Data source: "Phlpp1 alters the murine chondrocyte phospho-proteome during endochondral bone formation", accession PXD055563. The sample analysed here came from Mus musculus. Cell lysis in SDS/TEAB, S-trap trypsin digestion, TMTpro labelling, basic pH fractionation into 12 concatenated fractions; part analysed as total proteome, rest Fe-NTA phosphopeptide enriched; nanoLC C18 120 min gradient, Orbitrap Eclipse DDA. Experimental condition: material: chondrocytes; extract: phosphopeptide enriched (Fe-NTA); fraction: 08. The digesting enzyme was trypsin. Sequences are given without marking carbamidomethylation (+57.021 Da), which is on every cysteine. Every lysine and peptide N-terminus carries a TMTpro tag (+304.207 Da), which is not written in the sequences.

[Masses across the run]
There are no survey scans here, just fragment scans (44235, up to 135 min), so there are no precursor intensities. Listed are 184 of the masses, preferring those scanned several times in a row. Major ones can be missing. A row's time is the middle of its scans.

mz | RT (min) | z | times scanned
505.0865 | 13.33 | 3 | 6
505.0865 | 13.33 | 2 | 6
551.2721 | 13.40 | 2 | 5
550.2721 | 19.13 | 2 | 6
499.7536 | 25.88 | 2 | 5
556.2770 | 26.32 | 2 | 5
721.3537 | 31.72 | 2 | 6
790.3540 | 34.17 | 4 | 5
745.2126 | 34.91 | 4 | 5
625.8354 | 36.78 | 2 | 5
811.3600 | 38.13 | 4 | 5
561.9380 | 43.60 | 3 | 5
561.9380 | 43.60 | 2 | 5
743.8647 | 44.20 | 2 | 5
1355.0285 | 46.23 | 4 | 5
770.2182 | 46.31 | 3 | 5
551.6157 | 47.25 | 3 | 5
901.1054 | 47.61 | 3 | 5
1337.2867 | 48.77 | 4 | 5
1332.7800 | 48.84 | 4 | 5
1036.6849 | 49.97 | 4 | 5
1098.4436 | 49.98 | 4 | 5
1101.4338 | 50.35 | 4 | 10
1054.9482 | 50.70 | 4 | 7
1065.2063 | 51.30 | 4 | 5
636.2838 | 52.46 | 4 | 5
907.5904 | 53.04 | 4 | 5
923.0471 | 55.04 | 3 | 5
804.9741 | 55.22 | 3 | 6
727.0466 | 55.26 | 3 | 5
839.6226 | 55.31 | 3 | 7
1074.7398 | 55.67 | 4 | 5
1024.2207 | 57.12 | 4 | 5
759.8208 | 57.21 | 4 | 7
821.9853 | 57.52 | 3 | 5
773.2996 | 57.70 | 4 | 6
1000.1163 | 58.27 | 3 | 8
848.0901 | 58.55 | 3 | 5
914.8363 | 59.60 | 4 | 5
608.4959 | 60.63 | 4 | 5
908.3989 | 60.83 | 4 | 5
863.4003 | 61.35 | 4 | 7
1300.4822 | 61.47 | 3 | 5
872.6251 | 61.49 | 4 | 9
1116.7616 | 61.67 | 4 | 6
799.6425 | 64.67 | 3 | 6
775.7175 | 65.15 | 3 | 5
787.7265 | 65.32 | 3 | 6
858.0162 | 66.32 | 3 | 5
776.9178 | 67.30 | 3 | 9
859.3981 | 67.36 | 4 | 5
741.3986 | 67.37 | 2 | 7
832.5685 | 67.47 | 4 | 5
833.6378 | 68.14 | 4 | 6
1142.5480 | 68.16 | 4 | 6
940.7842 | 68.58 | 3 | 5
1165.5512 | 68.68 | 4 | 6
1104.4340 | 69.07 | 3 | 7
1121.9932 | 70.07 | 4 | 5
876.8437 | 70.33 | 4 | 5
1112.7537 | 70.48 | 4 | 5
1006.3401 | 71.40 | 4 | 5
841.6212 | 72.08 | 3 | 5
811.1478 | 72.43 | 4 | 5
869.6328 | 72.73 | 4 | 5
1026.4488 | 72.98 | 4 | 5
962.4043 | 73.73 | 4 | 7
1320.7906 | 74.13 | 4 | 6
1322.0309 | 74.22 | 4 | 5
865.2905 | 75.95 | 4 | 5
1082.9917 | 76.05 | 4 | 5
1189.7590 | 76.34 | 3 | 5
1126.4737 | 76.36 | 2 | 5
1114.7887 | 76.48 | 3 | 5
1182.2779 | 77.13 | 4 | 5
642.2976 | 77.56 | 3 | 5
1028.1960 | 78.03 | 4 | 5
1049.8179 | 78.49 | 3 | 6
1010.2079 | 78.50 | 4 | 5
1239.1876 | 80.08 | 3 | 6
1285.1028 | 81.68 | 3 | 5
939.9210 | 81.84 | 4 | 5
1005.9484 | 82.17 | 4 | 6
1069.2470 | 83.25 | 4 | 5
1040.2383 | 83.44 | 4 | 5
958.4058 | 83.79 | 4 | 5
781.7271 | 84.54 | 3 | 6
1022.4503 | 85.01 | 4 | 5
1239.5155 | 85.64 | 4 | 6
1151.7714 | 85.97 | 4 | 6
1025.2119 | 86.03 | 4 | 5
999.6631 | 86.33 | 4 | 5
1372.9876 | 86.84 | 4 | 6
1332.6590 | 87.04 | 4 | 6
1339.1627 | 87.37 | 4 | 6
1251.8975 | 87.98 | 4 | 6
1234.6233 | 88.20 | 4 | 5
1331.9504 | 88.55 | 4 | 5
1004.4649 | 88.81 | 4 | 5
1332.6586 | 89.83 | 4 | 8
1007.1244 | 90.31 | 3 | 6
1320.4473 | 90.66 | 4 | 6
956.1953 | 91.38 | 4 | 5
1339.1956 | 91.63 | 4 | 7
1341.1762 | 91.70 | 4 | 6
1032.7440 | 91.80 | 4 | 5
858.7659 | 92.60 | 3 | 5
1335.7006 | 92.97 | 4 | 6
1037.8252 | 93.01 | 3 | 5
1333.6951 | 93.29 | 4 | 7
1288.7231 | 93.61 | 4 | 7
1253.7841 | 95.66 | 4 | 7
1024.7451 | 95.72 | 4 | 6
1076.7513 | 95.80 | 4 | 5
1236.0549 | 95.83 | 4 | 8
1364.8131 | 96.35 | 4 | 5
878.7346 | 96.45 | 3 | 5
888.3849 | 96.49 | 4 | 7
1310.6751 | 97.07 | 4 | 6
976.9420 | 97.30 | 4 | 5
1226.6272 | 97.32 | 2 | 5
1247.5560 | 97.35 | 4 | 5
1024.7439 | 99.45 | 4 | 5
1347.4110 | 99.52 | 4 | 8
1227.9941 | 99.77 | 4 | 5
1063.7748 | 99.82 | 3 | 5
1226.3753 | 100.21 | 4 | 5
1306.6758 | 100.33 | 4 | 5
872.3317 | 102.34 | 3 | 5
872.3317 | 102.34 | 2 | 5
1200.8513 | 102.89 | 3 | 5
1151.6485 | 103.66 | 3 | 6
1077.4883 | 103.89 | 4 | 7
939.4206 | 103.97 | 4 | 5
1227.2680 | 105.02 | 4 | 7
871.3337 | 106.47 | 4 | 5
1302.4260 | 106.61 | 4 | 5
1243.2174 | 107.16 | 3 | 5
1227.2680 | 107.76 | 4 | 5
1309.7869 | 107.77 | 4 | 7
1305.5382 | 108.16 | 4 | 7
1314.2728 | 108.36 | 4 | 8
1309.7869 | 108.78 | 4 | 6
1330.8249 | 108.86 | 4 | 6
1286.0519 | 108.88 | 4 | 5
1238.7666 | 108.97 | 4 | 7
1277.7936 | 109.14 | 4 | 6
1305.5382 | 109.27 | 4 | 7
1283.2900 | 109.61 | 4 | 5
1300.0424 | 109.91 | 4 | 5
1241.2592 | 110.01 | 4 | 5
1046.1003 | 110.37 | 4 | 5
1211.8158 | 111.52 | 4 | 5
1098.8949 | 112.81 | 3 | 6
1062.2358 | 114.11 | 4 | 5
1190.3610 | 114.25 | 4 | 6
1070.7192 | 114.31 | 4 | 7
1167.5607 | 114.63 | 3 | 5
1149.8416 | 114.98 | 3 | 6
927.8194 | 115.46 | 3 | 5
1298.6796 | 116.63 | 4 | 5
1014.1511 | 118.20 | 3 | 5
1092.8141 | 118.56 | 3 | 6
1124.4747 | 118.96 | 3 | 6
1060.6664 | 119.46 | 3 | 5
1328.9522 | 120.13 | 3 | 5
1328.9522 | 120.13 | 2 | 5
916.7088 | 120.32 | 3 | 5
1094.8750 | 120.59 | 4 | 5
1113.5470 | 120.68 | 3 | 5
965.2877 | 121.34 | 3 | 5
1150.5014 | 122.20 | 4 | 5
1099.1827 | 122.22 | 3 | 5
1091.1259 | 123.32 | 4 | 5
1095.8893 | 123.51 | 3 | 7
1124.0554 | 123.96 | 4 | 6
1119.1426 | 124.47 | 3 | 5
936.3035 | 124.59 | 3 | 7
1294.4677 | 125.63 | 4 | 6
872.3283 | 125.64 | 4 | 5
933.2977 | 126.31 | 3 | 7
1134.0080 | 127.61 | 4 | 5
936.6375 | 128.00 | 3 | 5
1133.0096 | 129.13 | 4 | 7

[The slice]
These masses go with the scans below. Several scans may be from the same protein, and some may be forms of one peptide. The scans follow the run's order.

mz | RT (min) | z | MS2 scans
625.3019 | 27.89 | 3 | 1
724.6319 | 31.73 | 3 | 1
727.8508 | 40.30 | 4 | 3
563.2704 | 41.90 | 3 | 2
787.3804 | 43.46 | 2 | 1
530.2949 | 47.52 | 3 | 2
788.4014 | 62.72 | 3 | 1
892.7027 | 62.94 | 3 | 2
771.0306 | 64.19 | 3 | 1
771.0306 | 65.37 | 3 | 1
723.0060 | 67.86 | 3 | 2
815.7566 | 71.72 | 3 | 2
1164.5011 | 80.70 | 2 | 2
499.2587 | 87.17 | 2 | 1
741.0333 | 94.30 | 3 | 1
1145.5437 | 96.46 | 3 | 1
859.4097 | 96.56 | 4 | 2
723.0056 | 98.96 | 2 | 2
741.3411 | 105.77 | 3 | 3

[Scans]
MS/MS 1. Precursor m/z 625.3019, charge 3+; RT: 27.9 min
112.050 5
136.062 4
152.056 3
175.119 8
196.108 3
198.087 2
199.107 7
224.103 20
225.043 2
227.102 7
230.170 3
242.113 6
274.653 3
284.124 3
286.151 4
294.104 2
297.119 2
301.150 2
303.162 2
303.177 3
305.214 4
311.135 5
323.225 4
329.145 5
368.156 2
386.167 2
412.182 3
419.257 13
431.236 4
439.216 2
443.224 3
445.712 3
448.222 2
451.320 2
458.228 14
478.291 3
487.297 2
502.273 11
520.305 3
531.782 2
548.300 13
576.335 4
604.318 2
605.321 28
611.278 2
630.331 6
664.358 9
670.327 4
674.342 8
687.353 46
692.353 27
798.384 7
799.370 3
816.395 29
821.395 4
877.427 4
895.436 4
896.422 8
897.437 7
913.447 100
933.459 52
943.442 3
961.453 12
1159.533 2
Interpretation: NEGSES(-18.01)APEGQAQQR
Match probability: 0.90
Marked peaks:
* 175.119 = y(1)
* 199.107 = internal-PE-CO
* 227.102 = internal-PE
* 284.124 = internal-PEG
* 286.151 = y(2)-NH3
* 303.177 = y(2)
* 305.214 = whole tag
* 386.167 = internal-EGQA
* 412.182 = internal-PEGQ
* 419.257 = b(1)
* 431.236 = y(3)
* 448.222 = y(8)-H2O^2
* 502.273 = y(4)
* 520.305 = a(2)
* 548.300 = b(2)
* 605.321 = b(3)
* 611.278 = internal-PEGQAQ
* 630.331 = y(5)
* 664.358 = a(4)
* 670.327 = y(6)-NH3
* 674.342 = b(4)-H2O
* 687.353 = y(6)
* 692.353 = b(4)
* 798.384 = y(7)-H2O
* 799.370 = y(7)-NH3
* 816.395 = y(7)
* 821.395 = b(5)
* 895.436 = y(8)-H2O
* 896.422 = y(8)-NH3
* 913.447 = y(8)
* 933.459 = a(7)
* 943.442 = b(7)-H2O
* 961.453 = b(7)

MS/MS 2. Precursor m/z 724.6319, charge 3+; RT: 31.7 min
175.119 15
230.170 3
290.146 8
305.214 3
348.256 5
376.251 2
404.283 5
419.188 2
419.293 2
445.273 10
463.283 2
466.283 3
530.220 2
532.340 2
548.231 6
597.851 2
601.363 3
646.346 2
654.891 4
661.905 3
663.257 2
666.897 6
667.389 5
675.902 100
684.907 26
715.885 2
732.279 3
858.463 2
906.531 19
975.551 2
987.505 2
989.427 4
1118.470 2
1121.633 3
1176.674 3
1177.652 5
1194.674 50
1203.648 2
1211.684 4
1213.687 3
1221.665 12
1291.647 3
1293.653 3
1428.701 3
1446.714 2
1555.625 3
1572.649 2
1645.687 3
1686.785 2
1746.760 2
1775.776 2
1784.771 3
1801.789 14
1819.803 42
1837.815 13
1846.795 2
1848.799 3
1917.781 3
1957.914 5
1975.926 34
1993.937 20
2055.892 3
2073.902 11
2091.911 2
Interpretation: VQS(+79.97)QEETRS(+79.97)DEEDR
Match probability: 0.75
Close rivals: VQS(+79.97)QEET(+79.97)RSDEEDR 0.10
Localization is not certain.
Marked peaks for the first candidate:
* 175.119 = y(1)
* 290.146 = y(2)
* 305.214 = whole tag
* 404.283 = b(1)
* 419.188 = y(3)
* 530.220 = y(4)-H2O
* 532.340 = b(2)
* 548.231 = y(4)
* 601.363 = b(3)-H3PO4
* 663.257 = y(5)
* 732.279 = y(6)-H3PO4
* 858.463 = b(5)-H3PO4
* 987.505 = b(6)-H3PO4
* 989.427 = y(8)-H3PO4
* 1118.470 = y(9)-H3PO4
* 1784.771 = b(12)-H3PO4

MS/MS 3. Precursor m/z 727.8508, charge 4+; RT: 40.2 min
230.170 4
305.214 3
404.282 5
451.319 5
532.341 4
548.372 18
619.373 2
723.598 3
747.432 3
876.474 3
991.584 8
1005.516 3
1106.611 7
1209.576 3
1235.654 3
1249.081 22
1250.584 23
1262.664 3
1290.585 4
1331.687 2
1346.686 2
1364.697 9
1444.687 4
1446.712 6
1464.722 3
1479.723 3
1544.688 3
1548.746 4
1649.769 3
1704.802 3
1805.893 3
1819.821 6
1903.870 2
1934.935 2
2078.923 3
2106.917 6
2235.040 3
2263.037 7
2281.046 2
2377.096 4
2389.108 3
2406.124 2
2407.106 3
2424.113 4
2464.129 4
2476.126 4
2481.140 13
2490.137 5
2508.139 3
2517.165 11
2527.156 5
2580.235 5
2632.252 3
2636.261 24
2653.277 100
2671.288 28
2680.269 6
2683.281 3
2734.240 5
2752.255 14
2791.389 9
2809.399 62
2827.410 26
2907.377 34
Interpretation: VQSQEETRS(+79.97)DEEDRASEPK
Match probability: 0.90
Close rivals: VQSQEET(+79.97)RSDEEDRASEPK 0.10
Localization is not certain.
Marked peaks for the first candidate:
* 305.214 = whole tag
* 404.282 = b(1)
* 451.319 = y(1)
* 532.341 = b(2)
* 548.372 = y(2)
* 619.373 = b(3)
* 723.598 = prec-NH3^4
* 747.432 = b(4)
* 876.474 = b(5)
* 991.584 = y(6)
* 1005.516 = b(6)
* 1106.611 = y(7)
* 1235.654 = y(8)
* 1262.664 = b(8)
* 1331.687 = b(9)-H3PO4
* 1346.686 = y(9)-H2O
* 1364.697 = y(9)
* 1446.712 = b(10)-H3PO4
* 1479.723 = y(10)
* 1544.688 = b(10)
* 1548.746 = y(11)-H3PO4
* 1704.802 = b(12)-H3PO4
* 1805.893 = y(13)-H3PO4
* 1819.821 = b(13)-H3PO4
* 1903.870 = y(13)
* 1934.935 = y(14)-H3PO4
* 2263.037 = b(17)-H3PO4
* 2407.106 = y(18)-H3PO4

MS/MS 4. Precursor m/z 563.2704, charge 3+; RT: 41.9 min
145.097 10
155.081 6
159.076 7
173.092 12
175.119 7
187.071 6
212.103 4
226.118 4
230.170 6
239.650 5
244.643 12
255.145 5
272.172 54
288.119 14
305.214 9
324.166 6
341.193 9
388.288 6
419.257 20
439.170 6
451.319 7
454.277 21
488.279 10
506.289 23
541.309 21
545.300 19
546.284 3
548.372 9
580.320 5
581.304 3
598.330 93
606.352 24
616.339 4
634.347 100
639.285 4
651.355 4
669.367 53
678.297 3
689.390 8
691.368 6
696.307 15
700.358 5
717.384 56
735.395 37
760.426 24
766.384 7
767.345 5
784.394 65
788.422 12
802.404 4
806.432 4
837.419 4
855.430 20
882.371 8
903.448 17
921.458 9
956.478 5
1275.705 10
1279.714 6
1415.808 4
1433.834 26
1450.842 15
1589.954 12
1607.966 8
Interpretation: NSGATADAGSIS(+79.97)PR
Match probability: 0.99
Marked peaks:
* 145.097 = internal-AT-CO
* 155.081 = internal-AT-H2O
* 159.076 = internal-AD-CO
* 173.092 = internal-AT
* 175.119 = y(1)
* 187.071 = internal-AD
* 255.145 = y(2)-NH3
* 272.172 = y(2)
* 288.119 = internal-TAD
* 305.214 = whole tag
* 341.193 = y(3)-H3PO4
* 419.257 = b(1)
* 439.170 = y(3)
* 454.277 = y(4)-H3PO4
* 488.279 = b(2)-H2O
* 506.289 = b(2)
* 541.309 = y(5)-H3PO4
* 545.300 = b(3)-H2O
* 546.284 = b(3)-NH3
* 598.330 = y(6)-H3PO4
* 606.352 = a(4)
* 616.339 = b(4)-H2O
* 634.347 = b(4)
* 639.285 = y(5)
* 669.367 = y(7)-H3PO4
* 678.297 = y(6)-H2O
* 696.307 = y(6)
* 717.384 = b(5)-H2O
* 735.395 = b(5)
* 767.345 = y(7)
* 784.394 = y(8)-H3PO4
* 788.422 = b(6)-H2O
* 806.432 = b(6)
* 855.430 = y(9)-H3PO4
* 882.371 = y(8)
* 903.448 = b(7)-H2O
* 921.458 = b(7)
* 956.478 = y(10)-H3PO4

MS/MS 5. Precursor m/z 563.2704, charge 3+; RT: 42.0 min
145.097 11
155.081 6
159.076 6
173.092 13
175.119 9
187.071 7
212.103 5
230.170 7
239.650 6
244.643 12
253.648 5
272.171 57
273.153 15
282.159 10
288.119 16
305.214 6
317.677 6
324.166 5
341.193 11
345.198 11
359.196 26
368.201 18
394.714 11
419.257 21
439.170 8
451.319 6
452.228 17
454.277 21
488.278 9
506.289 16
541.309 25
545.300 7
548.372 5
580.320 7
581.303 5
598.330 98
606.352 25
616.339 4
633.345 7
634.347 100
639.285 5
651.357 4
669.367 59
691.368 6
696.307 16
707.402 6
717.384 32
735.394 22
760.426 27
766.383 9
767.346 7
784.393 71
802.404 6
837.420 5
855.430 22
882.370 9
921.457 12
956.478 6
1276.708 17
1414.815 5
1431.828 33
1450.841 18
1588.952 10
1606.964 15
Same precursor as scan 4 and at about the same time. Recurring here: that scan's b(7), y(1), y(2), y(3), y(5), y(6), y(7) and y(8).
Interpretation: NSGATADAGSIS(+79.97)PR
Match probability: 0.99
Marked peaks:
* 145.097 = internal-AT-CO
* 155.081 = internal-AT-H2O
* 159.076 = internal-AD-CO
* 173.092 = internal-AT
* 175.119 = y(1)
* 187.071 = internal-AD
* 272.171 = y(2)
* 288.119 = internal-TAD
* 305.214 = whole tag
* 341.193 = y(3)-H3PO4
* 419.257 = b(1)
* 439.170 = y(3)
* 454.277 = y(4)-H3PO4
* 488.278 = b(2)-H2O
* 506.289 = b(2)
* 541.309 = y(5)-H3PO4
* 545.300 = b(3)-H2O
* 598.330 = y(6)-H3PO4
* 606.352 = a(4)
* 616.339 = b(4)-H2O
* 634.347 = b(4)
* 639.285 = y(5)
* 669.367 = y(7)-H3PO4
* 696.307 = y(6)
* 707.402 = a(5)
* 717.384 = b(5)-H2O
* 735.394 = b(5)
* 767.346 = y(7)
* 784.393 = y(8)-H3PO4
* 855.430 = y(9)-H3PO4
* 882.370 = y(8)
* 921.457 = b(7)
* 956.478 = y(10)-H3PO4

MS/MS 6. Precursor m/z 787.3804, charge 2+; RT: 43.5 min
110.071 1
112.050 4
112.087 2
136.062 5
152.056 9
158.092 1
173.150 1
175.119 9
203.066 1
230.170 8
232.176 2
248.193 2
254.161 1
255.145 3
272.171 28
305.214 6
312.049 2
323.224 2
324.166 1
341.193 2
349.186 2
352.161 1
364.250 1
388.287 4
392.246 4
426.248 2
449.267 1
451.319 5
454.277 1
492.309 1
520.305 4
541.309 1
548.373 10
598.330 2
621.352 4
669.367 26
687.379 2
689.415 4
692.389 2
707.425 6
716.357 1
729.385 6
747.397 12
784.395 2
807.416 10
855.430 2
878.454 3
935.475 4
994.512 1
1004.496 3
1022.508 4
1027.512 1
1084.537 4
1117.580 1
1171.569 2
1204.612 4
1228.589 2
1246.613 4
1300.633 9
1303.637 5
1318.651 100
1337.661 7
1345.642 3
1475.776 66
Compared with scan 4, the neutral mass is about 114.04 Da lighter. Recurring here: scan 4's y(1) and y(2). Moved by the same mass: scan 4's b(2) to 392.246 (b(1) here), b(4) to 520.305 (b(3) here), b(5) to 621.352 (b(4) here), b(6) to 692.389 (b(5) here), b(7) to 807.416 (b(6) here).
Interpretation: SGATADAGSIS(+79.97)PR
Match probability: 0.99
Marked peaks:
* 112.087 = R-NH3 immonium
* 158.092 = y(1)-NH3
* 175.119 = y(1)
* 254.161 = y(2)-H2O
* 255.145 = y(2)-NH3
* 272.171 = y(2)
* 305.214 = whole tag
* 341.193 = y(3)-H3PO4
* 364.250 = a(1)
* 392.246 = b(1)
* 449.267 = b(2)
* 454.277 = y(4)-H3PO4
* 492.309 = a(3)
* 520.305 = b(3)
* 541.309 = y(5)-H3PO4
* 598.330 = y(6)-H3PO4
* 621.352 = b(4)
* 669.367 = y(7)-H3PO4
* 692.389 = b(5)
* 784.395 = y(8)-H3PO4
* 807.416 = b(6)
* 855.430 = y(9)-H3PO4
* 878.454 = b(7)
* 935.475 = b(8)
* 994.512 = a(9)
* 1004.496 = b(9)-H2O
* 1022.508 = b(9)
* 1027.512 = y(11)-H3PO4
* 1084.537 = y(12)-H3PO4
* 1117.580 = b(10)-H2O
* 1204.612 = b(11)-H3PO4

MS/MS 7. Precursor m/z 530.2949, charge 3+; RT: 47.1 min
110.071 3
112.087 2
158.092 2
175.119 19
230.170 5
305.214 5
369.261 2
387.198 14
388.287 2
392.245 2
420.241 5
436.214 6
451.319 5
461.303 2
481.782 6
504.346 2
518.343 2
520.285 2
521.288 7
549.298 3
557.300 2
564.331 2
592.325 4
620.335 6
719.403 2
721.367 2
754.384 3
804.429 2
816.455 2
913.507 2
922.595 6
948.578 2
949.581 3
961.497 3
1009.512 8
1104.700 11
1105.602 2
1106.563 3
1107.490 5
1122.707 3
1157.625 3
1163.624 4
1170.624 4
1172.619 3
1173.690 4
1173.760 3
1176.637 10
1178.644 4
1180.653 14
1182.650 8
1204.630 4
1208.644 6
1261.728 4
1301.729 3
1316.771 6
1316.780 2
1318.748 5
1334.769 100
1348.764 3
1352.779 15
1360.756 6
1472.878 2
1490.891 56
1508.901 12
Interpretation: KANLS(+79.97)PDR
Match probability: 0.90
Marked peaks:
* 112.087 = R-NH3 immonium
* 158.092 = y(1)-NH3
* 175.119 = y(1)
* 305.214 = whole tag
* 369.261 = b(1)^2
* 387.198 = y(3)
* 518.343 = b(4)^2
* 754.384 = y(7)-H3PO4
* 922.595 = b(3)
* 1104.700 = b(5)-H3PO4
* 1316.780 = b(7)-H3PO4

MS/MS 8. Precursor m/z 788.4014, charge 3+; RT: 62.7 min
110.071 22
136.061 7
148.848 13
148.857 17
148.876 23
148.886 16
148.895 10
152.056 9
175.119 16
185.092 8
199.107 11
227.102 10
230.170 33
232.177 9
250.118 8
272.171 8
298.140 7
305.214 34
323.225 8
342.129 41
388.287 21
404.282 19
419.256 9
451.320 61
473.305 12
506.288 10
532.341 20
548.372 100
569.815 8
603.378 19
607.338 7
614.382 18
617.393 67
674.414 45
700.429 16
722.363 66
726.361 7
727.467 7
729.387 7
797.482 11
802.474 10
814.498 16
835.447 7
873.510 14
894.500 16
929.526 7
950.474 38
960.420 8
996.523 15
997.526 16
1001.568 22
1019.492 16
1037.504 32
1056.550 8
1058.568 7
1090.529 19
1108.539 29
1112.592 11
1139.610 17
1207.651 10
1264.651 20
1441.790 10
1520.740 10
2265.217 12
Interpretation: VQAAQAQHS(+79.97)EDSLYK
Match probability: 0.99
Marked peaks:
* 110.071 = H immonium
* 305.214 = whole tag
* 404.282 = b(1)
* 451.320 = y(1)
* 532.341 = b(2)
* 569.815 = b(8)^2
* 603.378 = b(3)
* 614.382 = y(2)
* 674.414 = b(4)
* 726.361 = b(11)-H3PO4^2
* 727.467 = y(3)
* 802.474 = b(5)
* 814.498 = y(4)
* 873.510 = b(6)
* 929.526 = y(5)
* 1001.568 = b(7)
* 1058.568 = y(6)
* 1207.651 = b(9)-H3PO4
* 1264.651 = y(8)-H3PO4

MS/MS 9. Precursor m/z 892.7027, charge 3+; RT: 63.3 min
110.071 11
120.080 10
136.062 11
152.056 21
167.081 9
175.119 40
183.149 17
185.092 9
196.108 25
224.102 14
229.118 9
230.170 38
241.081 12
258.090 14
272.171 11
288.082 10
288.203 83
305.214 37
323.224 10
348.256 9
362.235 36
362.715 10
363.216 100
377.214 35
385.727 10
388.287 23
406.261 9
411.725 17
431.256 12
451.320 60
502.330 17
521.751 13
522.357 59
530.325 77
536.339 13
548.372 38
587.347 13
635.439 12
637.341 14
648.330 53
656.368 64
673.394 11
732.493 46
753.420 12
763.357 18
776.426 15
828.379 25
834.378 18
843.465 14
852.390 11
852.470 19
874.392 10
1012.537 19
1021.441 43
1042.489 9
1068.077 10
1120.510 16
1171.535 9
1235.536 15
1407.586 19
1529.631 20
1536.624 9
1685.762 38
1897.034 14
Interpretation: GPAGS(+79.97)PCEEGDDVEEDGTSDLR
Match probability: 0.99
Marked peaks:
* 175.119 = y(1)
* 288.082 = internal-GDD
* 288.203 = y(2)
* 305.214 = whole tag
* 362.235 = b(1)
* 502.330 = a(3)
* 530.325 = b(3)
* 587.347 = b(4)
* 648.330 = y(6)
* 656.368 = b(5)-H3PO4
* 753.420 = b(6)-H3PO4
* 763.357 = y(7)
* 874.392 = y(8)-H2O
* 1021.441 = y(9)
* 1042.489 = b(8)-H3PO4
* 1120.510 = y(10)
* 1171.535 = b(9)-H3PO4
* 1235.536 = y(11)
* 1407.586 = y(13)
* 1536.624 = y(14)

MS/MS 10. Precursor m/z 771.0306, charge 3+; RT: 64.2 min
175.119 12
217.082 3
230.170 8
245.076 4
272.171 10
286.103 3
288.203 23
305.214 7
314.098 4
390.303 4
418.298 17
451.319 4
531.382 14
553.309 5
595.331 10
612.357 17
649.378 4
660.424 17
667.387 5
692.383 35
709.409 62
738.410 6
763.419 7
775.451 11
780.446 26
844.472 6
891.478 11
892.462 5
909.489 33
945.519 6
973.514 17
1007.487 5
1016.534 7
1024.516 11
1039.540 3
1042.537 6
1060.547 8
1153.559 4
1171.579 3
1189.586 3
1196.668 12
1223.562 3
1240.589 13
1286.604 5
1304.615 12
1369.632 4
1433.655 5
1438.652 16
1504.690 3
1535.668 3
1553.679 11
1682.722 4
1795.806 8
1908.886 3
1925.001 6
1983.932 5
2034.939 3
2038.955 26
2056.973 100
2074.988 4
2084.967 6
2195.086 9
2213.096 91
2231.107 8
Interpretation: LLEDS(+79.97)ESEDEAPPSRPR
Match probability: 0.99
Marked peaks:
* 175.119 = y(1)
* 217.082 = internal-ES
* 245.076 = internal-ED
* 272.171 = y(2)
* 305.214 = whole tag
* 390.303 = a(1)
* 418.298 = b(1)
* 531.382 = b(2)
* 595.331 = y(5)-NH3
* 612.357 = y(5)
* 660.424 = b(3)
* 692.383 = y(6)-NH3
* 709.409 = y(6)
* 763.419 = y(7)-NH3
* 775.451 = b(4)
* 780.446 = y(7)
* 844.472 = b(5)-H3PO4
* 891.478 = y(8)-H2O
* 892.462 = y(8)-NH3
* 909.489 = y(8)
* 973.514 = b(6)-H3PO4
* 1007.487 = y(9)-NH3
* 1024.516 = y(9)
* 1060.547 = b(7)-H3PO4
* 1153.559 = y(10)
* 1189.586 = b(8)-H3PO4
* 1223.562 = y(11)-NH3
* 1240.589 = y(11)
* 1304.615 = b(9)-H3PO4
* 1369.632 = y(12)
* 1433.655 = b(10)-H3PO4
* 1438.652 = y(13)-H3PO4
* 1504.690 = b(11)-H3PO4
* 1553.679 = y(14)-H3PO4
* 1682.722 = y(15)-H3PO4
* 1795.806 = y(16)-H3PO4

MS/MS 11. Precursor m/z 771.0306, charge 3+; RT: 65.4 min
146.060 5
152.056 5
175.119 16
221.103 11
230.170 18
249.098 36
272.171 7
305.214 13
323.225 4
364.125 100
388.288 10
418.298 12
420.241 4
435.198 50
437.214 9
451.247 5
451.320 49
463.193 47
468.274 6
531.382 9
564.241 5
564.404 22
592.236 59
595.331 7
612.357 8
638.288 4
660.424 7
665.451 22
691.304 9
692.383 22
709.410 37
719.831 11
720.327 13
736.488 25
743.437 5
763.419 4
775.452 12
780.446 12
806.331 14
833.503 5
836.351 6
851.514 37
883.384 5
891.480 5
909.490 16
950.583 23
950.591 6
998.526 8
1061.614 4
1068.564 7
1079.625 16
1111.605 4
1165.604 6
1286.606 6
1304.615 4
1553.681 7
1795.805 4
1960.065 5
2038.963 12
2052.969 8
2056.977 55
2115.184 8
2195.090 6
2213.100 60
Same precursor as scan 10. Recurring here: that scan's b(3), b(4), y(1), y(2), y(5), y(6), y(7) and y(8).
Interpretation: LLEDS(+79.97)ESEDEAPPSRPR
Match probability: 0.90
Close rivals: LLEDSES(+79.97)EDEAPPSRPR 0.10
Localization is not certain.
Marked peaks for the first candidate:
* 175.119 = y(1)
* 272.171 = y(2)
* 305.214 = whole tag
* 418.298 = b(1)
* 531.382 = b(2)
* 595.331 = y(5)-NH3
* 612.357 = y(5)
* 660.424 = b(3)
* 692.383 = y(6)-NH3
* 709.410 = y(6)
* 719.831 = y(13)-H3PO4^2
* 720.327 = y(13)-H3PO4^2 M+1
* 763.419 = y(7)-NH3
* 775.452 = b(4)
* 780.446 = y(7)
* 891.480 = y(8)-H2O
* 909.490 = y(8)
* 1304.615 = b(9)-H3PO4
* 1553.681 = y(14)-H3PO4
* 1795.805 = y(16)-H3PO4

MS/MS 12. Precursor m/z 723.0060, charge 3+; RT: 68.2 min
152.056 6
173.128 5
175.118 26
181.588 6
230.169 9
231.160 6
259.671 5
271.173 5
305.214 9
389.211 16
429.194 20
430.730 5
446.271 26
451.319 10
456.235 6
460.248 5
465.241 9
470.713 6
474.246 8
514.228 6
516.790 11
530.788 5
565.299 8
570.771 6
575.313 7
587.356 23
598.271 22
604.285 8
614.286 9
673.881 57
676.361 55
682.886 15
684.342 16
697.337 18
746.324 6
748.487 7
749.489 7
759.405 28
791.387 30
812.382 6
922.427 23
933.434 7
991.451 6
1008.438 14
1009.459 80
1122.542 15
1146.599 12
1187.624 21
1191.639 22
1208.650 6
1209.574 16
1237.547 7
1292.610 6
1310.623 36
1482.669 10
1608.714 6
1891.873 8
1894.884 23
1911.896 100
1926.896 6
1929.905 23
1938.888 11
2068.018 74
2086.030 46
Interpretation: RGS(+79.97)GDTSISMDTEASIR
Match probability: 0.98
Marked peaks:
* 175.118 = y(1)
* 231.160 = b(1)^2
* 259.671 = b(2)^2
* 271.173 = y(2)-NH3
* 305.214 = whole tag
* 429.194 = b(5)^2
* 430.730 = b(6)-H3PO4^2
* 446.271 = y(4)
* 470.713 = b(6)-H2O^2
* 474.246 = b(7)-H3PO4^2
* 514.228 = b(7)-H2O^2
* 530.788 = b(8)-H3PO4^2
* 570.771 = b(8)-H2O^2
* 575.313 = y(5)
* 587.356 = b(3)-H3PO4
* 614.286 = b(9)-H2O^2
* 676.361 = y(6)
* 697.337 = b(11)-H3PO4^2
* 746.324 = b(11)^2
* 759.405 = b(5)-H3PO4
* 791.387 = y(7)
* 812.382 = b(13)-H3PO4^2
* 922.427 = y(8)
* 991.451 = y(9)-H2O
* 1009.459 = y(9)
* 1122.542 = y(10)
* 1209.574 = y(11)
* 1292.610 = y(12)-H2O
* 1310.623 = y(12)
* 1482.669 = y(14)
* 1608.714 = y(16)-H3PO4

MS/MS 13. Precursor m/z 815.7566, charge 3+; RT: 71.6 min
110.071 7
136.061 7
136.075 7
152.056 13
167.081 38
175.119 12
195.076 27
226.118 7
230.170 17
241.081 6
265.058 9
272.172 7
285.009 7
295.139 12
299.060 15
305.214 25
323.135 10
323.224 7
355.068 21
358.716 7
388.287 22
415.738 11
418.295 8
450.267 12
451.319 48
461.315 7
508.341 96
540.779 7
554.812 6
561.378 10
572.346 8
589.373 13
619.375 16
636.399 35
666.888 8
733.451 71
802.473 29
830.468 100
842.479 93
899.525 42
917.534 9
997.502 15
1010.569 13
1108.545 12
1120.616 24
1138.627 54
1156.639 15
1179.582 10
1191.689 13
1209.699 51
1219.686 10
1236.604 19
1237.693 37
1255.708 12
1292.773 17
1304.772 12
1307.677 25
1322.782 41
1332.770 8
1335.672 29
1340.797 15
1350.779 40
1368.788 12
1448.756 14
Interpretation: RGAPSS(+79.97)PAAGVLPS(+79.97)PQGK
Match probability: 0.85
Close rivals: RGAPS(+79.97)SPAAGVLPS(+79.97)PQGK 0.15
Localization is not certain.
Marked peaks for the first candidate:
* 226.118 = internal-PQ
* 265.058 = internal-S(+79.97)P
* 305.214 = whole tag
* 358.716 = y(4)-NH3^2
* 450.267 = y(6)-H3PO4^2
* 451.319 = y(1)
* 461.315 = b(1)
* 508.341 = y(2)
* 561.378 = a(3)
* 572.346 = b(3)-NH3
* 589.373 = b(3)
* 619.375 = y(3)-NH3
* 636.399 = y(3)
* 733.451 = y(4)
* 802.473 = y(5)-H3PO4
* 842.479 = b(6)-H3PO4
* 899.525 = y(6)-H3PO4
* 997.502 = y(6)
* 1010.569 = b(8)-H3PO4
* 1108.545 = b(8)
* 1138.627 = b(10)-H3PO4
* 1179.582 = b(9)
* 1236.604 = b(10)
* 1237.693 = b(11)-H3PO4
* 1307.677 = a(11)
* 1335.672 = b(11)
* 1350.779 = b(12)-H3PO4
* 1448.756 = b(12)

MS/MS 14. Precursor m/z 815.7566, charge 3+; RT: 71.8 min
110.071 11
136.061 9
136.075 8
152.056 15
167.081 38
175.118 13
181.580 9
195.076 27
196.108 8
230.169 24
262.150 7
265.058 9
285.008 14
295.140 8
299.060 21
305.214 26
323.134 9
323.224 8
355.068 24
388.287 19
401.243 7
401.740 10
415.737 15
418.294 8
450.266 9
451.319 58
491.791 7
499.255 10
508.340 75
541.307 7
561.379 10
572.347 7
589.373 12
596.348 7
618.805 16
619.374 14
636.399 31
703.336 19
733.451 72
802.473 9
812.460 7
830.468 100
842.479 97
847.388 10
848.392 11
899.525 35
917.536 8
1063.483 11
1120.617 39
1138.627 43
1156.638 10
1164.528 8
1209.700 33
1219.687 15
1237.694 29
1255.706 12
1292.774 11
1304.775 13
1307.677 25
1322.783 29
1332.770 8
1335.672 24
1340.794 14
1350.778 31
Same precursor as scan 13 and at about the same time. Shared peaks include scan 13's b(3), b(11), y(1), y(2), y(3) and y(4).
Interpretation: RGAPSS(+79.97)PAAGVLPS(+79.97)PQGK
Match probability: 0.85
Close rivals: RGAPS(+79.97)SPAAGVLPS(+79.97)PQGK 0.10
Localization is not certain.
Marked peaks for the first candidate:
* 265.058 = internal-S(+79.97)P
* 305.214 = whole tag
* 401.740 = y(5)-H3PO4^2
* 450.266 = y(6)-H3PO4^2
* 451.319 = y(1)
* 499.255 = y(6)^2
* 508.340 = y(2)
* 541.307 = b(9)-H3PO4^2
* 561.379 = a(3)
* 572.347 = b(3)-NH3
* 589.373 = b(3)
* 618.805 = b(10)^2
* 619.374 = y(3)-NH3
* 636.399 = y(3)
* 733.451 = y(4)
* 802.473 = y(5)-H3PO4
* 842.479 = b(6)-H3PO4
* 848.392 = b(14)-NH3^2
* 899.525 = y(6)-H3PO4
* 1138.627 = b(10)-H3PO4
* 1237.694 = b(11)-H3PO4
* 1307.677 = a(11)
* 1335.672 = b(11)
* 1350.778 = b(12)-H3PO4

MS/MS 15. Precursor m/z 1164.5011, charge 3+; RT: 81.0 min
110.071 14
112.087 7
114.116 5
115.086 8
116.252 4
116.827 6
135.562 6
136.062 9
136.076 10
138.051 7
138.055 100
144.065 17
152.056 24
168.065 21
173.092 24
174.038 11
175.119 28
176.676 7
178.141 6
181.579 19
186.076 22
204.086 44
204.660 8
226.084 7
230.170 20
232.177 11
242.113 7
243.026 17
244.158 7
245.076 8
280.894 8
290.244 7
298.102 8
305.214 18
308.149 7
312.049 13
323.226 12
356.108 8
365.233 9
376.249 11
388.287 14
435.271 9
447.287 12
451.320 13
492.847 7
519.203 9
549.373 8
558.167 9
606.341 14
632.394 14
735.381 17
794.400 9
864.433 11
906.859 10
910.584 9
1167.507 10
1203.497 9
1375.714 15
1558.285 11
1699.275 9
Interpretation: unassigned

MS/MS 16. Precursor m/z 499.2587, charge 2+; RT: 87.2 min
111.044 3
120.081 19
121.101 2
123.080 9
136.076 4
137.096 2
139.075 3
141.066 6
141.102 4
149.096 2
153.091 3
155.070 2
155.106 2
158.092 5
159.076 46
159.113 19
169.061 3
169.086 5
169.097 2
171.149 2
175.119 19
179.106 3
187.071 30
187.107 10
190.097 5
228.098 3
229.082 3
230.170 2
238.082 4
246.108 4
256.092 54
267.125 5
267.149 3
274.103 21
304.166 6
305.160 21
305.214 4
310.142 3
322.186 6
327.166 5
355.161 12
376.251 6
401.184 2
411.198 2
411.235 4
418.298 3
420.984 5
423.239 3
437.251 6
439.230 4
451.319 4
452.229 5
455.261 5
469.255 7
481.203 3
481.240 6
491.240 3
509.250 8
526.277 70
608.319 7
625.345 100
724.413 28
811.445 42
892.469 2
Interpretation: unidentified

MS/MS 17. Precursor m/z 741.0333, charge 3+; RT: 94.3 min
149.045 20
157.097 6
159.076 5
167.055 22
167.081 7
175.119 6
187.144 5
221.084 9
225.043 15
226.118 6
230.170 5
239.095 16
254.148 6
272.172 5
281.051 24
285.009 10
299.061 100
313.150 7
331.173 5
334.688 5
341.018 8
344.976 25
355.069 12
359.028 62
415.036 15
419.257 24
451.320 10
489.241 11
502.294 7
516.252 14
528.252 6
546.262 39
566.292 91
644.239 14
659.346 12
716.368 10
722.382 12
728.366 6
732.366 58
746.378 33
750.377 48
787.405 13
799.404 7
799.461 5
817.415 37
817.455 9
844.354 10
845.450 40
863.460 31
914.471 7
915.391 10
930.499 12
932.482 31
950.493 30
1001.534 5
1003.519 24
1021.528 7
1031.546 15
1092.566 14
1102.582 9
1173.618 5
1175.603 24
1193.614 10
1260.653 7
Interpretation: NM(+15.99)PSLSAATLASLGGTSS(+79.97)R
Match probability: 0.45
Close rivals: NM(+15.99)PSLSAATLASLGGTS(+79.97)SR 0.45; NM(+15.99)PSLSAATLASLGGT(+79.97)SSR 0.05
Localization is not certain.
Marked peaks for the first candidate:
* 159.076 = internal-SA
* 175.119 = y(1)
* 331.173 = y(3)-H3PO4
* 419.257 = b(1)
* 489.241 = y(5)-H3PO4
* 502.294 = b(2)-CH4SO
* 546.262 = y(6)-H3PO4
* 566.292 = b(2)
* 644.239 = y(6)
* 659.346 = y(7)-H3PO4
* 722.382 = a(4)
* 732.366 = b(4)-H2O
* 746.378 = y(8)-H3PO4
* 750.377 = b(4)
* 799.461 = b(5)-CH4SO
* 817.415 = y(9)-H3PO4
* 844.354 = y(8)
* 845.450 = b(5)-H2O
* 863.460 = b(5)
* 915.391 = y(9)
* 930.499 = y(10)-H3PO4
* 932.482 = b(6)-H2O
* 950.493 = b(6)
* 1003.519 = b(7)-H2O
* 1021.528 = b(7)
* 1031.546 = y(11)-H3PO4
* 1092.566 = b(8)
* 1102.582 = y(12)-H3PO4
* 1173.618 = y(13)-H3PO4
* 1175.603 = b(9)-H2O
* 1193.614 = b(9)
* 1260.653 = y(14)-H3PO4

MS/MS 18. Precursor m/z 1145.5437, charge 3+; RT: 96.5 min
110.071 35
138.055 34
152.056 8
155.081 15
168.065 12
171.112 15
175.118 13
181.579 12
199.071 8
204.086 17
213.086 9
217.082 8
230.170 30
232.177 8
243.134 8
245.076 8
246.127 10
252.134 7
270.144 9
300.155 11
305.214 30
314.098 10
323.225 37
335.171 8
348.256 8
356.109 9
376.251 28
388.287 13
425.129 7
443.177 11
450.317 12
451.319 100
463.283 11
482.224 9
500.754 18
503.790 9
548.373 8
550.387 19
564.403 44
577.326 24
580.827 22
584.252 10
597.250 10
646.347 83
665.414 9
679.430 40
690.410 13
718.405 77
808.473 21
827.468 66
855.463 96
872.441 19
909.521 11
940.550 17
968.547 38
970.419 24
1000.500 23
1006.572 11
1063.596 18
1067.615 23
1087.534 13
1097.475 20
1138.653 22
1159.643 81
Interpretation: ASNS(+79.97)PEQSSCLEGLDSEVPGPTEDLK
Match probability: 0.99
Marked peaks:
* 252.134 = internal-PGP
* 300.155 = internal-LEG
* 305.214 = whole tag
* 348.256 = a(1)
* 376.251 = b(1)
* 443.177 = internal-PTED
* 451.319 = y(1)
* 463.283 = b(2)
* 482.224 = internal-PGPTE
* 503.790 = y(6)^2
* 564.403 = y(2)
* 577.326 = b(3)
* 580.827 = y(8)^2
* 597.250 = internal-PGPTED
* 646.347 = b(4)-H3PO4
* 679.430 = y(3)
* 808.473 = y(4)
* 872.441 = b(6)-H3PO4
* 909.521 = y(5)
* 970.419 = b(6)
* 1000.500 = b(7)-H3PO4
* 1006.572 = y(6)
* 1063.596 = y(7)
* 1087.534 = b(8)-H3PO4

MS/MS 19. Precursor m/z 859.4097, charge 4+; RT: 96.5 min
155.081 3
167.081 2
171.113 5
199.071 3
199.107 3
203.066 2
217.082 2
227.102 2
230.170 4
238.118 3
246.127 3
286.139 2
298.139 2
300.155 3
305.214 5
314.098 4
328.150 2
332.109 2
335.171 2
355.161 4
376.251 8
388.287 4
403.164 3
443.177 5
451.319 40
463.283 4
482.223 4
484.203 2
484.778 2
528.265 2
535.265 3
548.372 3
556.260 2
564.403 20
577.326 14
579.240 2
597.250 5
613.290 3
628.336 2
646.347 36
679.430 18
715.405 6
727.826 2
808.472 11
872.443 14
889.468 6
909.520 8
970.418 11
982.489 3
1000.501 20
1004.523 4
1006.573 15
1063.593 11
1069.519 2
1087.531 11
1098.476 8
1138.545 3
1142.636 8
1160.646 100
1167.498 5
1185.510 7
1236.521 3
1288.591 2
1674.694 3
Same neutral mass as scan 18, at another charge and at about the same time. Recurring here: that scan's b(6), y(1), y(2), y(3), y(4), y(5), y(6) and y(7).
Interpretation: ASNS(+79.97)PEQSSCLEGLDSEVPGPTEDLK
Match probability: 0.99
Marked peaks:
* 155.081 = internal-PG
* 171.113 = internal-GL
* 199.071 = internal-SE-H2O
* 199.107 = internal-PT
* 203.066 = internal-DS
* 217.082 = internal-SE
* 227.102 = internal-PE
* 286.139 = internal-GLD
* 300.155 = internal-LEG
* 305.214 = whole tag
* 314.098 = internal-DSE-H2O
* 328.150 = internal-PTE
* 332.109 = internal-DSE
* 355.161 = internal-PEQ
* 376.251 = b(1)
* 403.164 = internal-CLE
* 443.177 = internal-PTED
* 451.319 = y(1)
* 463.283 = b(2)
* 482.223 = internal-PGPTE
* 556.260 = internal-PTEDL
* 564.403 = y(2)
* 577.326 = b(3)
* 597.250 = internal-PGPTED
* 646.347 = b(4)-H3PO4
* 679.430 = y(3)
* 808.472 = y(4)
* 872.443 = b(6)-H3PO4
* 909.520 = y(5)
* 970.418 = b(6)
* 1000.501 = b(7)-H3PO4
* 1006.573 = y(6)
* 1063.593 = y(7)
* 1087.531 = b(8)-H3PO4
* 1098.476 = b(7)
* 1142.636 = y(8)-H2O
* 1160.646 = y(8)
* 1167.498 = b(8)-H2O
* 1185.510 = b(8)
* 1674.694 = b(12)

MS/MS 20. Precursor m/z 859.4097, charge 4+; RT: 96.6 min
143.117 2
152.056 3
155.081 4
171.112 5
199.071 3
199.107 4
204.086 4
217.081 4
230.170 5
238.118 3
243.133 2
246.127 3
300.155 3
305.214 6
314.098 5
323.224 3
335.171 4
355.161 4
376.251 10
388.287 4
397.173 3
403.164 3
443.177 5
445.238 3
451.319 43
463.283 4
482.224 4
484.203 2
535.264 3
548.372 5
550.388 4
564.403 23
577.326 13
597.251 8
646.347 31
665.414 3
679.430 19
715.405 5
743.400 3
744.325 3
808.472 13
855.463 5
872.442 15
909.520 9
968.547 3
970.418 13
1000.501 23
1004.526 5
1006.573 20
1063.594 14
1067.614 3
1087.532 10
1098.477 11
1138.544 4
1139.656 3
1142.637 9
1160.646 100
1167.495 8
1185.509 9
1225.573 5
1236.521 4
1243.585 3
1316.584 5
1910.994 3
The same precursor as scan 19 and at about the same time. Shared peaks include scan 19's y(1), y(2), y(3), y(4), y(5), y(6), y(7) and y(8).
Interpretation: ASNS(+79.97)PEQSSCLEGLDSEVPGPTEDLK
Match probability: 0.99
Marked peaks:
* 143.117 = internal-GL-CO
* 155.081 = internal-PG
* 171.112 = internal-GL
* 199.071 = internal-SE-H2O
* 199.107 = internal-PT
* 217.081 = internal-SE
* 243.133 = internal-LE
* 300.155 = internal-LEG
* 305.214 = whole tag
* 355.161 = internal-PEQ
* 376.251 = b(1)
* 403.164 = internal-CLE
* 443.177 = internal-PTED
* 451.319 = y(1)
* 463.283 = b(2)
* 482.224 = internal-PGPTE
* 564.403 = y(2)
* 577.326 = b(3)
* 597.251 = internal-PGPTED
* 646.347 = b(4)-H3PO4
* 679.430 = y(3)
* 743.400 = b(5)-H3PO4
* 744.325 = b(4)
* 808.472 = y(4)
* 872.442 = b(6)-H3PO4
* 909.520 = y(5)
* 970.418 = b(6)
* 1000.501 = b(7)-H3PO4
* 1006.573 = y(6)
* 1063.594 = y(7)
* 1087.532 = b(8)-H3PO4
* 1098.477 = b(7)
* 1142.637 = y(8)-H2O
* 1160.646 = y(8)
* 1167.495 = b(8)-H2O
* 1185.509 = b(8)

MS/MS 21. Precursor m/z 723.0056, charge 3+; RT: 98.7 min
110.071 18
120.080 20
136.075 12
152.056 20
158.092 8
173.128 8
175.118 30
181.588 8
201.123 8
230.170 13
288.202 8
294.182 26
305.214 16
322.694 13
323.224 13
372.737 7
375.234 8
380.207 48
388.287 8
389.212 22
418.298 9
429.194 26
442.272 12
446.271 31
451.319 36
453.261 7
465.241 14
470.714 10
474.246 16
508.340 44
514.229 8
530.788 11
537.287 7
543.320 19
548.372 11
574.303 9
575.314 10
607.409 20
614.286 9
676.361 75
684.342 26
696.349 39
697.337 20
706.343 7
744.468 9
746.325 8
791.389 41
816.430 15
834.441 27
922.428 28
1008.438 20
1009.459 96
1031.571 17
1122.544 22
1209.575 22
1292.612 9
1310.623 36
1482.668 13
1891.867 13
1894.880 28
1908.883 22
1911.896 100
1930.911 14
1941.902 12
Same precursor as scan 12, but 30 min later. The peaks in common include that scan's y(6), y(7), y(8), y(9), y(10), y(11), y(12) and y(14).
Interpretation: RGS(+79.97)GDTSISMDTEASIR
Match probability: 0.99
Marked peaks:
* 158.092 = y(1)-NH3
* 173.128 = internal-SI-CO
* 175.118 = y(1)
* 201.123 = internal-SI
* 288.202 = y(2)
* 294.182 = b(3)-H3PO4^2
* 305.214 = whole tag
* 322.694 = b(4)-H3PO4^2
* 375.234 = y(3)
* 380.207 = b(5)-H3PO4^2
* 429.194 = b(5)^2
* 446.271 = y(4)
* 470.714 = b(6)-H2O^2
* 474.246 = b(7)-H3PO4^2
* 514.229 = b(7)-H2O^2
* 530.788 = b(8)-H3PO4^2
* 574.303 = b(9)-H3PO4^2
* 575.314 = y(5)
* 614.286 = b(9)-H2O^2
* 676.361 = y(6)
* 697.337 = b(11)-H3PO4^2
* 746.325 = b(11)^2
* 791.389 = y(7)
* 922.428 = y(8)
* 1009.459 = y(9)
* 1122.544 = y(10)
* 1209.575 = y(11)
* 1292.612 = y(12)-H2O
* 1310.623 = y(12)
* 1482.668 = y(14)

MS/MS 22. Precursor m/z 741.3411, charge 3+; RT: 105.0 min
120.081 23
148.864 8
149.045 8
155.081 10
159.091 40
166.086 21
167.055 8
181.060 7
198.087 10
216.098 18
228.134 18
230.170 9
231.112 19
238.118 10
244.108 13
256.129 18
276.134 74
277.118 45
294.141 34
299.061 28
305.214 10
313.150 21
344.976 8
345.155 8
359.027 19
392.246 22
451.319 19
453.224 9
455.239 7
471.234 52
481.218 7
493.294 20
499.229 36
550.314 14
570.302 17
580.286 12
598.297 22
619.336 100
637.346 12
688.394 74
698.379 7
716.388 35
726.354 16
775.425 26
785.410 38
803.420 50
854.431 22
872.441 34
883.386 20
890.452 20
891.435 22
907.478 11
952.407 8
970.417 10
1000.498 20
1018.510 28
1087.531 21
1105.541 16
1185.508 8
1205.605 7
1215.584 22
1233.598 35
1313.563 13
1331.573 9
Interpretation: STGS(+79.97)PSSQSQPGTGWVQF
Match probability: 0.75
Close rivals: STGSPS(+79.97)SQSQPGTGWVQF 0.20
Localization is not certain.
Marked peaks for the first candidate:
* 120.081 = F immonium
* 155.081 = internal-PG
* 159.091 = W immonium
* 166.086 = y(1)
* 198.087 = internal-SQ-H2O
* 216.098 = internal-SQ
* 228.134 = internal-VQ
* 238.118 = internal-PGT-H2O
* 244.108 = internal-GW
* 256.129 = internal-PGT
* 276.134 = y(2)-H2O
* 277.118 = y(2)-NH3
* 294.141 = y(2)
* 305.214 = whole tag
* 313.150 = internal-SQP
* 345.155 = internal-TGW
* 392.246 = b(1)
* 471.234 = internal-GWVQ
* 493.294 = b(2)
* 499.229 = internal-PGTGW
* 550.314 = b(3)
* 598.297 = internal-PGTGWV
* 619.336 = b(4)-H3PO4
* 716.388 = b(5)-H3PO4
* 803.420 = b(6)-H3PO4
* 883.386 = b(6)-H2O
* 890.452 = b(7)-H3PO4
* 891.435 = y(8)
* 970.417 = b(7)-H2O
* 1018.510 = b(8)-H3PO4
* 1105.541 = b(9)-H3PO4
* 1185.508 = b(9)-H2O
* 1233.598 = b(10)-H3PO4
* 1313.563 = b(10)-H2O
* 1331.573 = b(10)

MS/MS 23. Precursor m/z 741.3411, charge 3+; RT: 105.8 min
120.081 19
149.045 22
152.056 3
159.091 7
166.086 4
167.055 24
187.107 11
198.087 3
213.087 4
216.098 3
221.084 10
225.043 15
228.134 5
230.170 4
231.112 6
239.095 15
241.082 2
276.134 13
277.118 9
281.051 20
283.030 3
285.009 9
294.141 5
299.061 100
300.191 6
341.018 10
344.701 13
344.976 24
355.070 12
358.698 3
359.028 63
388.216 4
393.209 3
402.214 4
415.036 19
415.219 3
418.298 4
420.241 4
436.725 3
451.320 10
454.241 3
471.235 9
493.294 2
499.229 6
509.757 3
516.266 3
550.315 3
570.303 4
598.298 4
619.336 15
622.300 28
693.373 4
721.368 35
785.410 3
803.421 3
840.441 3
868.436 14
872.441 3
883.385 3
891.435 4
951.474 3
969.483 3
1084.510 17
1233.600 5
Interpretation: STGS(+79.97)PSSQSQPGTGWVQF
Match probability: 0.90
Marked peaks:
* 120.081 = F immonium
* 159.091 = W immonium
* 166.086 = y(1)
* 276.134 = y(2)-H2O
* 277.118 = y(2)-NH3
* 294.141 = y(2)
* 393.209 = y(3)
* 493.294 = b(2)
* 550.315 = b(3)
* 619.336 = b(4)-H3PO4
* 803.421 = b(6)-H3PO4
* 883.385 = b(6)-H2O
* 891.435 = y(8)
* 1233.600 = b(10)-H3PO4

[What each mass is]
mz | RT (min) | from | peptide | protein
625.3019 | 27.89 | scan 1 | NEGSES(-18.01)APEGQAQQR | Ybx1
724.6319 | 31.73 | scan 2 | VQS(+79.97)QEETRS(+79.97)DEEDR (site uncertain) | Zc3h18
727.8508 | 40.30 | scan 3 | VQSQEETRS(+79.97)DEEDRASEPK (site uncertain) | Zc3h18
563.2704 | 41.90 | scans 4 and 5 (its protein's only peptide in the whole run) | NSGATADAGSIS(+79.97)PR | Ercc5 (rests on one peptide)
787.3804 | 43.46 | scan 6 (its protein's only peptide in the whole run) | SGATADAGSIS(+79.97)PR | Ercc5 (rests on one peptide)
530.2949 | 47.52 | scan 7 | KANLS(+79.97)PDR | Zc3h18
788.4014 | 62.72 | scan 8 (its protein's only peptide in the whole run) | VQAAQAQHS(+79.97)EDSLYK | Cdc7 (rests on one peptide)
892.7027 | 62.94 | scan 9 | GPAGS(+79.97)PCEEGDDVEEDGTSDLR | Zc3h18
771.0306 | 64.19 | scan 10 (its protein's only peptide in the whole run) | LLEDS(+79.97)ESEDEAPPSRPR | Yju2 (rests on one peptide)
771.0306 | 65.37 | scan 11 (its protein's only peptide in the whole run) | LLEDS(+79.97)ESEDEAPPSRPR (site uncertain) | Yju2 (rests on one peptide)
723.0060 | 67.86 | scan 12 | RGS(+79.97)GDTSISMDTEASIR | Lrrfip1
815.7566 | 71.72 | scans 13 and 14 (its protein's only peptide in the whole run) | RGAPSS(+79.97)PAAGVLPS(+79.97)PQGK (site uncertain) | Nup188 (rests on one peptide)
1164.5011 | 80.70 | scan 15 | no label | -
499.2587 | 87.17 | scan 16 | no label | -
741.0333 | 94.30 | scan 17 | NM(+15.99)PSLSAATLASLGGTSS(+79.97)R (site uncertain) | Lrrfip1
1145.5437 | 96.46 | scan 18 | ASNS(+79.97)PEQSSCLEGLDSEVPGPTEDLK | Lrrfip1
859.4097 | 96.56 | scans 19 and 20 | ASNS(+79.97)PEQSSCLEGLDSEVPGPTEDLK | Lrrfip1
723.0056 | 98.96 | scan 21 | RGS(+79.97)GDTSISMDTEASIR | Lrrfip1
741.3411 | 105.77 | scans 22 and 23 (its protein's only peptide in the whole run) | STGS(+79.97)PSSQSQPGTGWVQF | Necap2 (rests on one peptide)

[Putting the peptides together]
- Scans 2, 3, 7 and 9: 4 peptides of Zinc finger CCCH domain-containing protein 18 (Zc3h18, Q0P678). These scans cover residues 56-74, 88-109 and 843-850 of its 948 residues.
- Scans 4, 5 and 6: 2 peptides of DNA excision repair protein ERCC-5 (Ercc5, P35689). These scans cover residues 373-386 of its 1170 residues.
- Scans 12, 17, 18, 19, 20 and 21: 3 peptides of Leucine-rich repeat flightless-interacting protein 1 (Lrrfip1, Q3UZ39). These scans cover residues 67-102 and 345-370 of its 729 residues.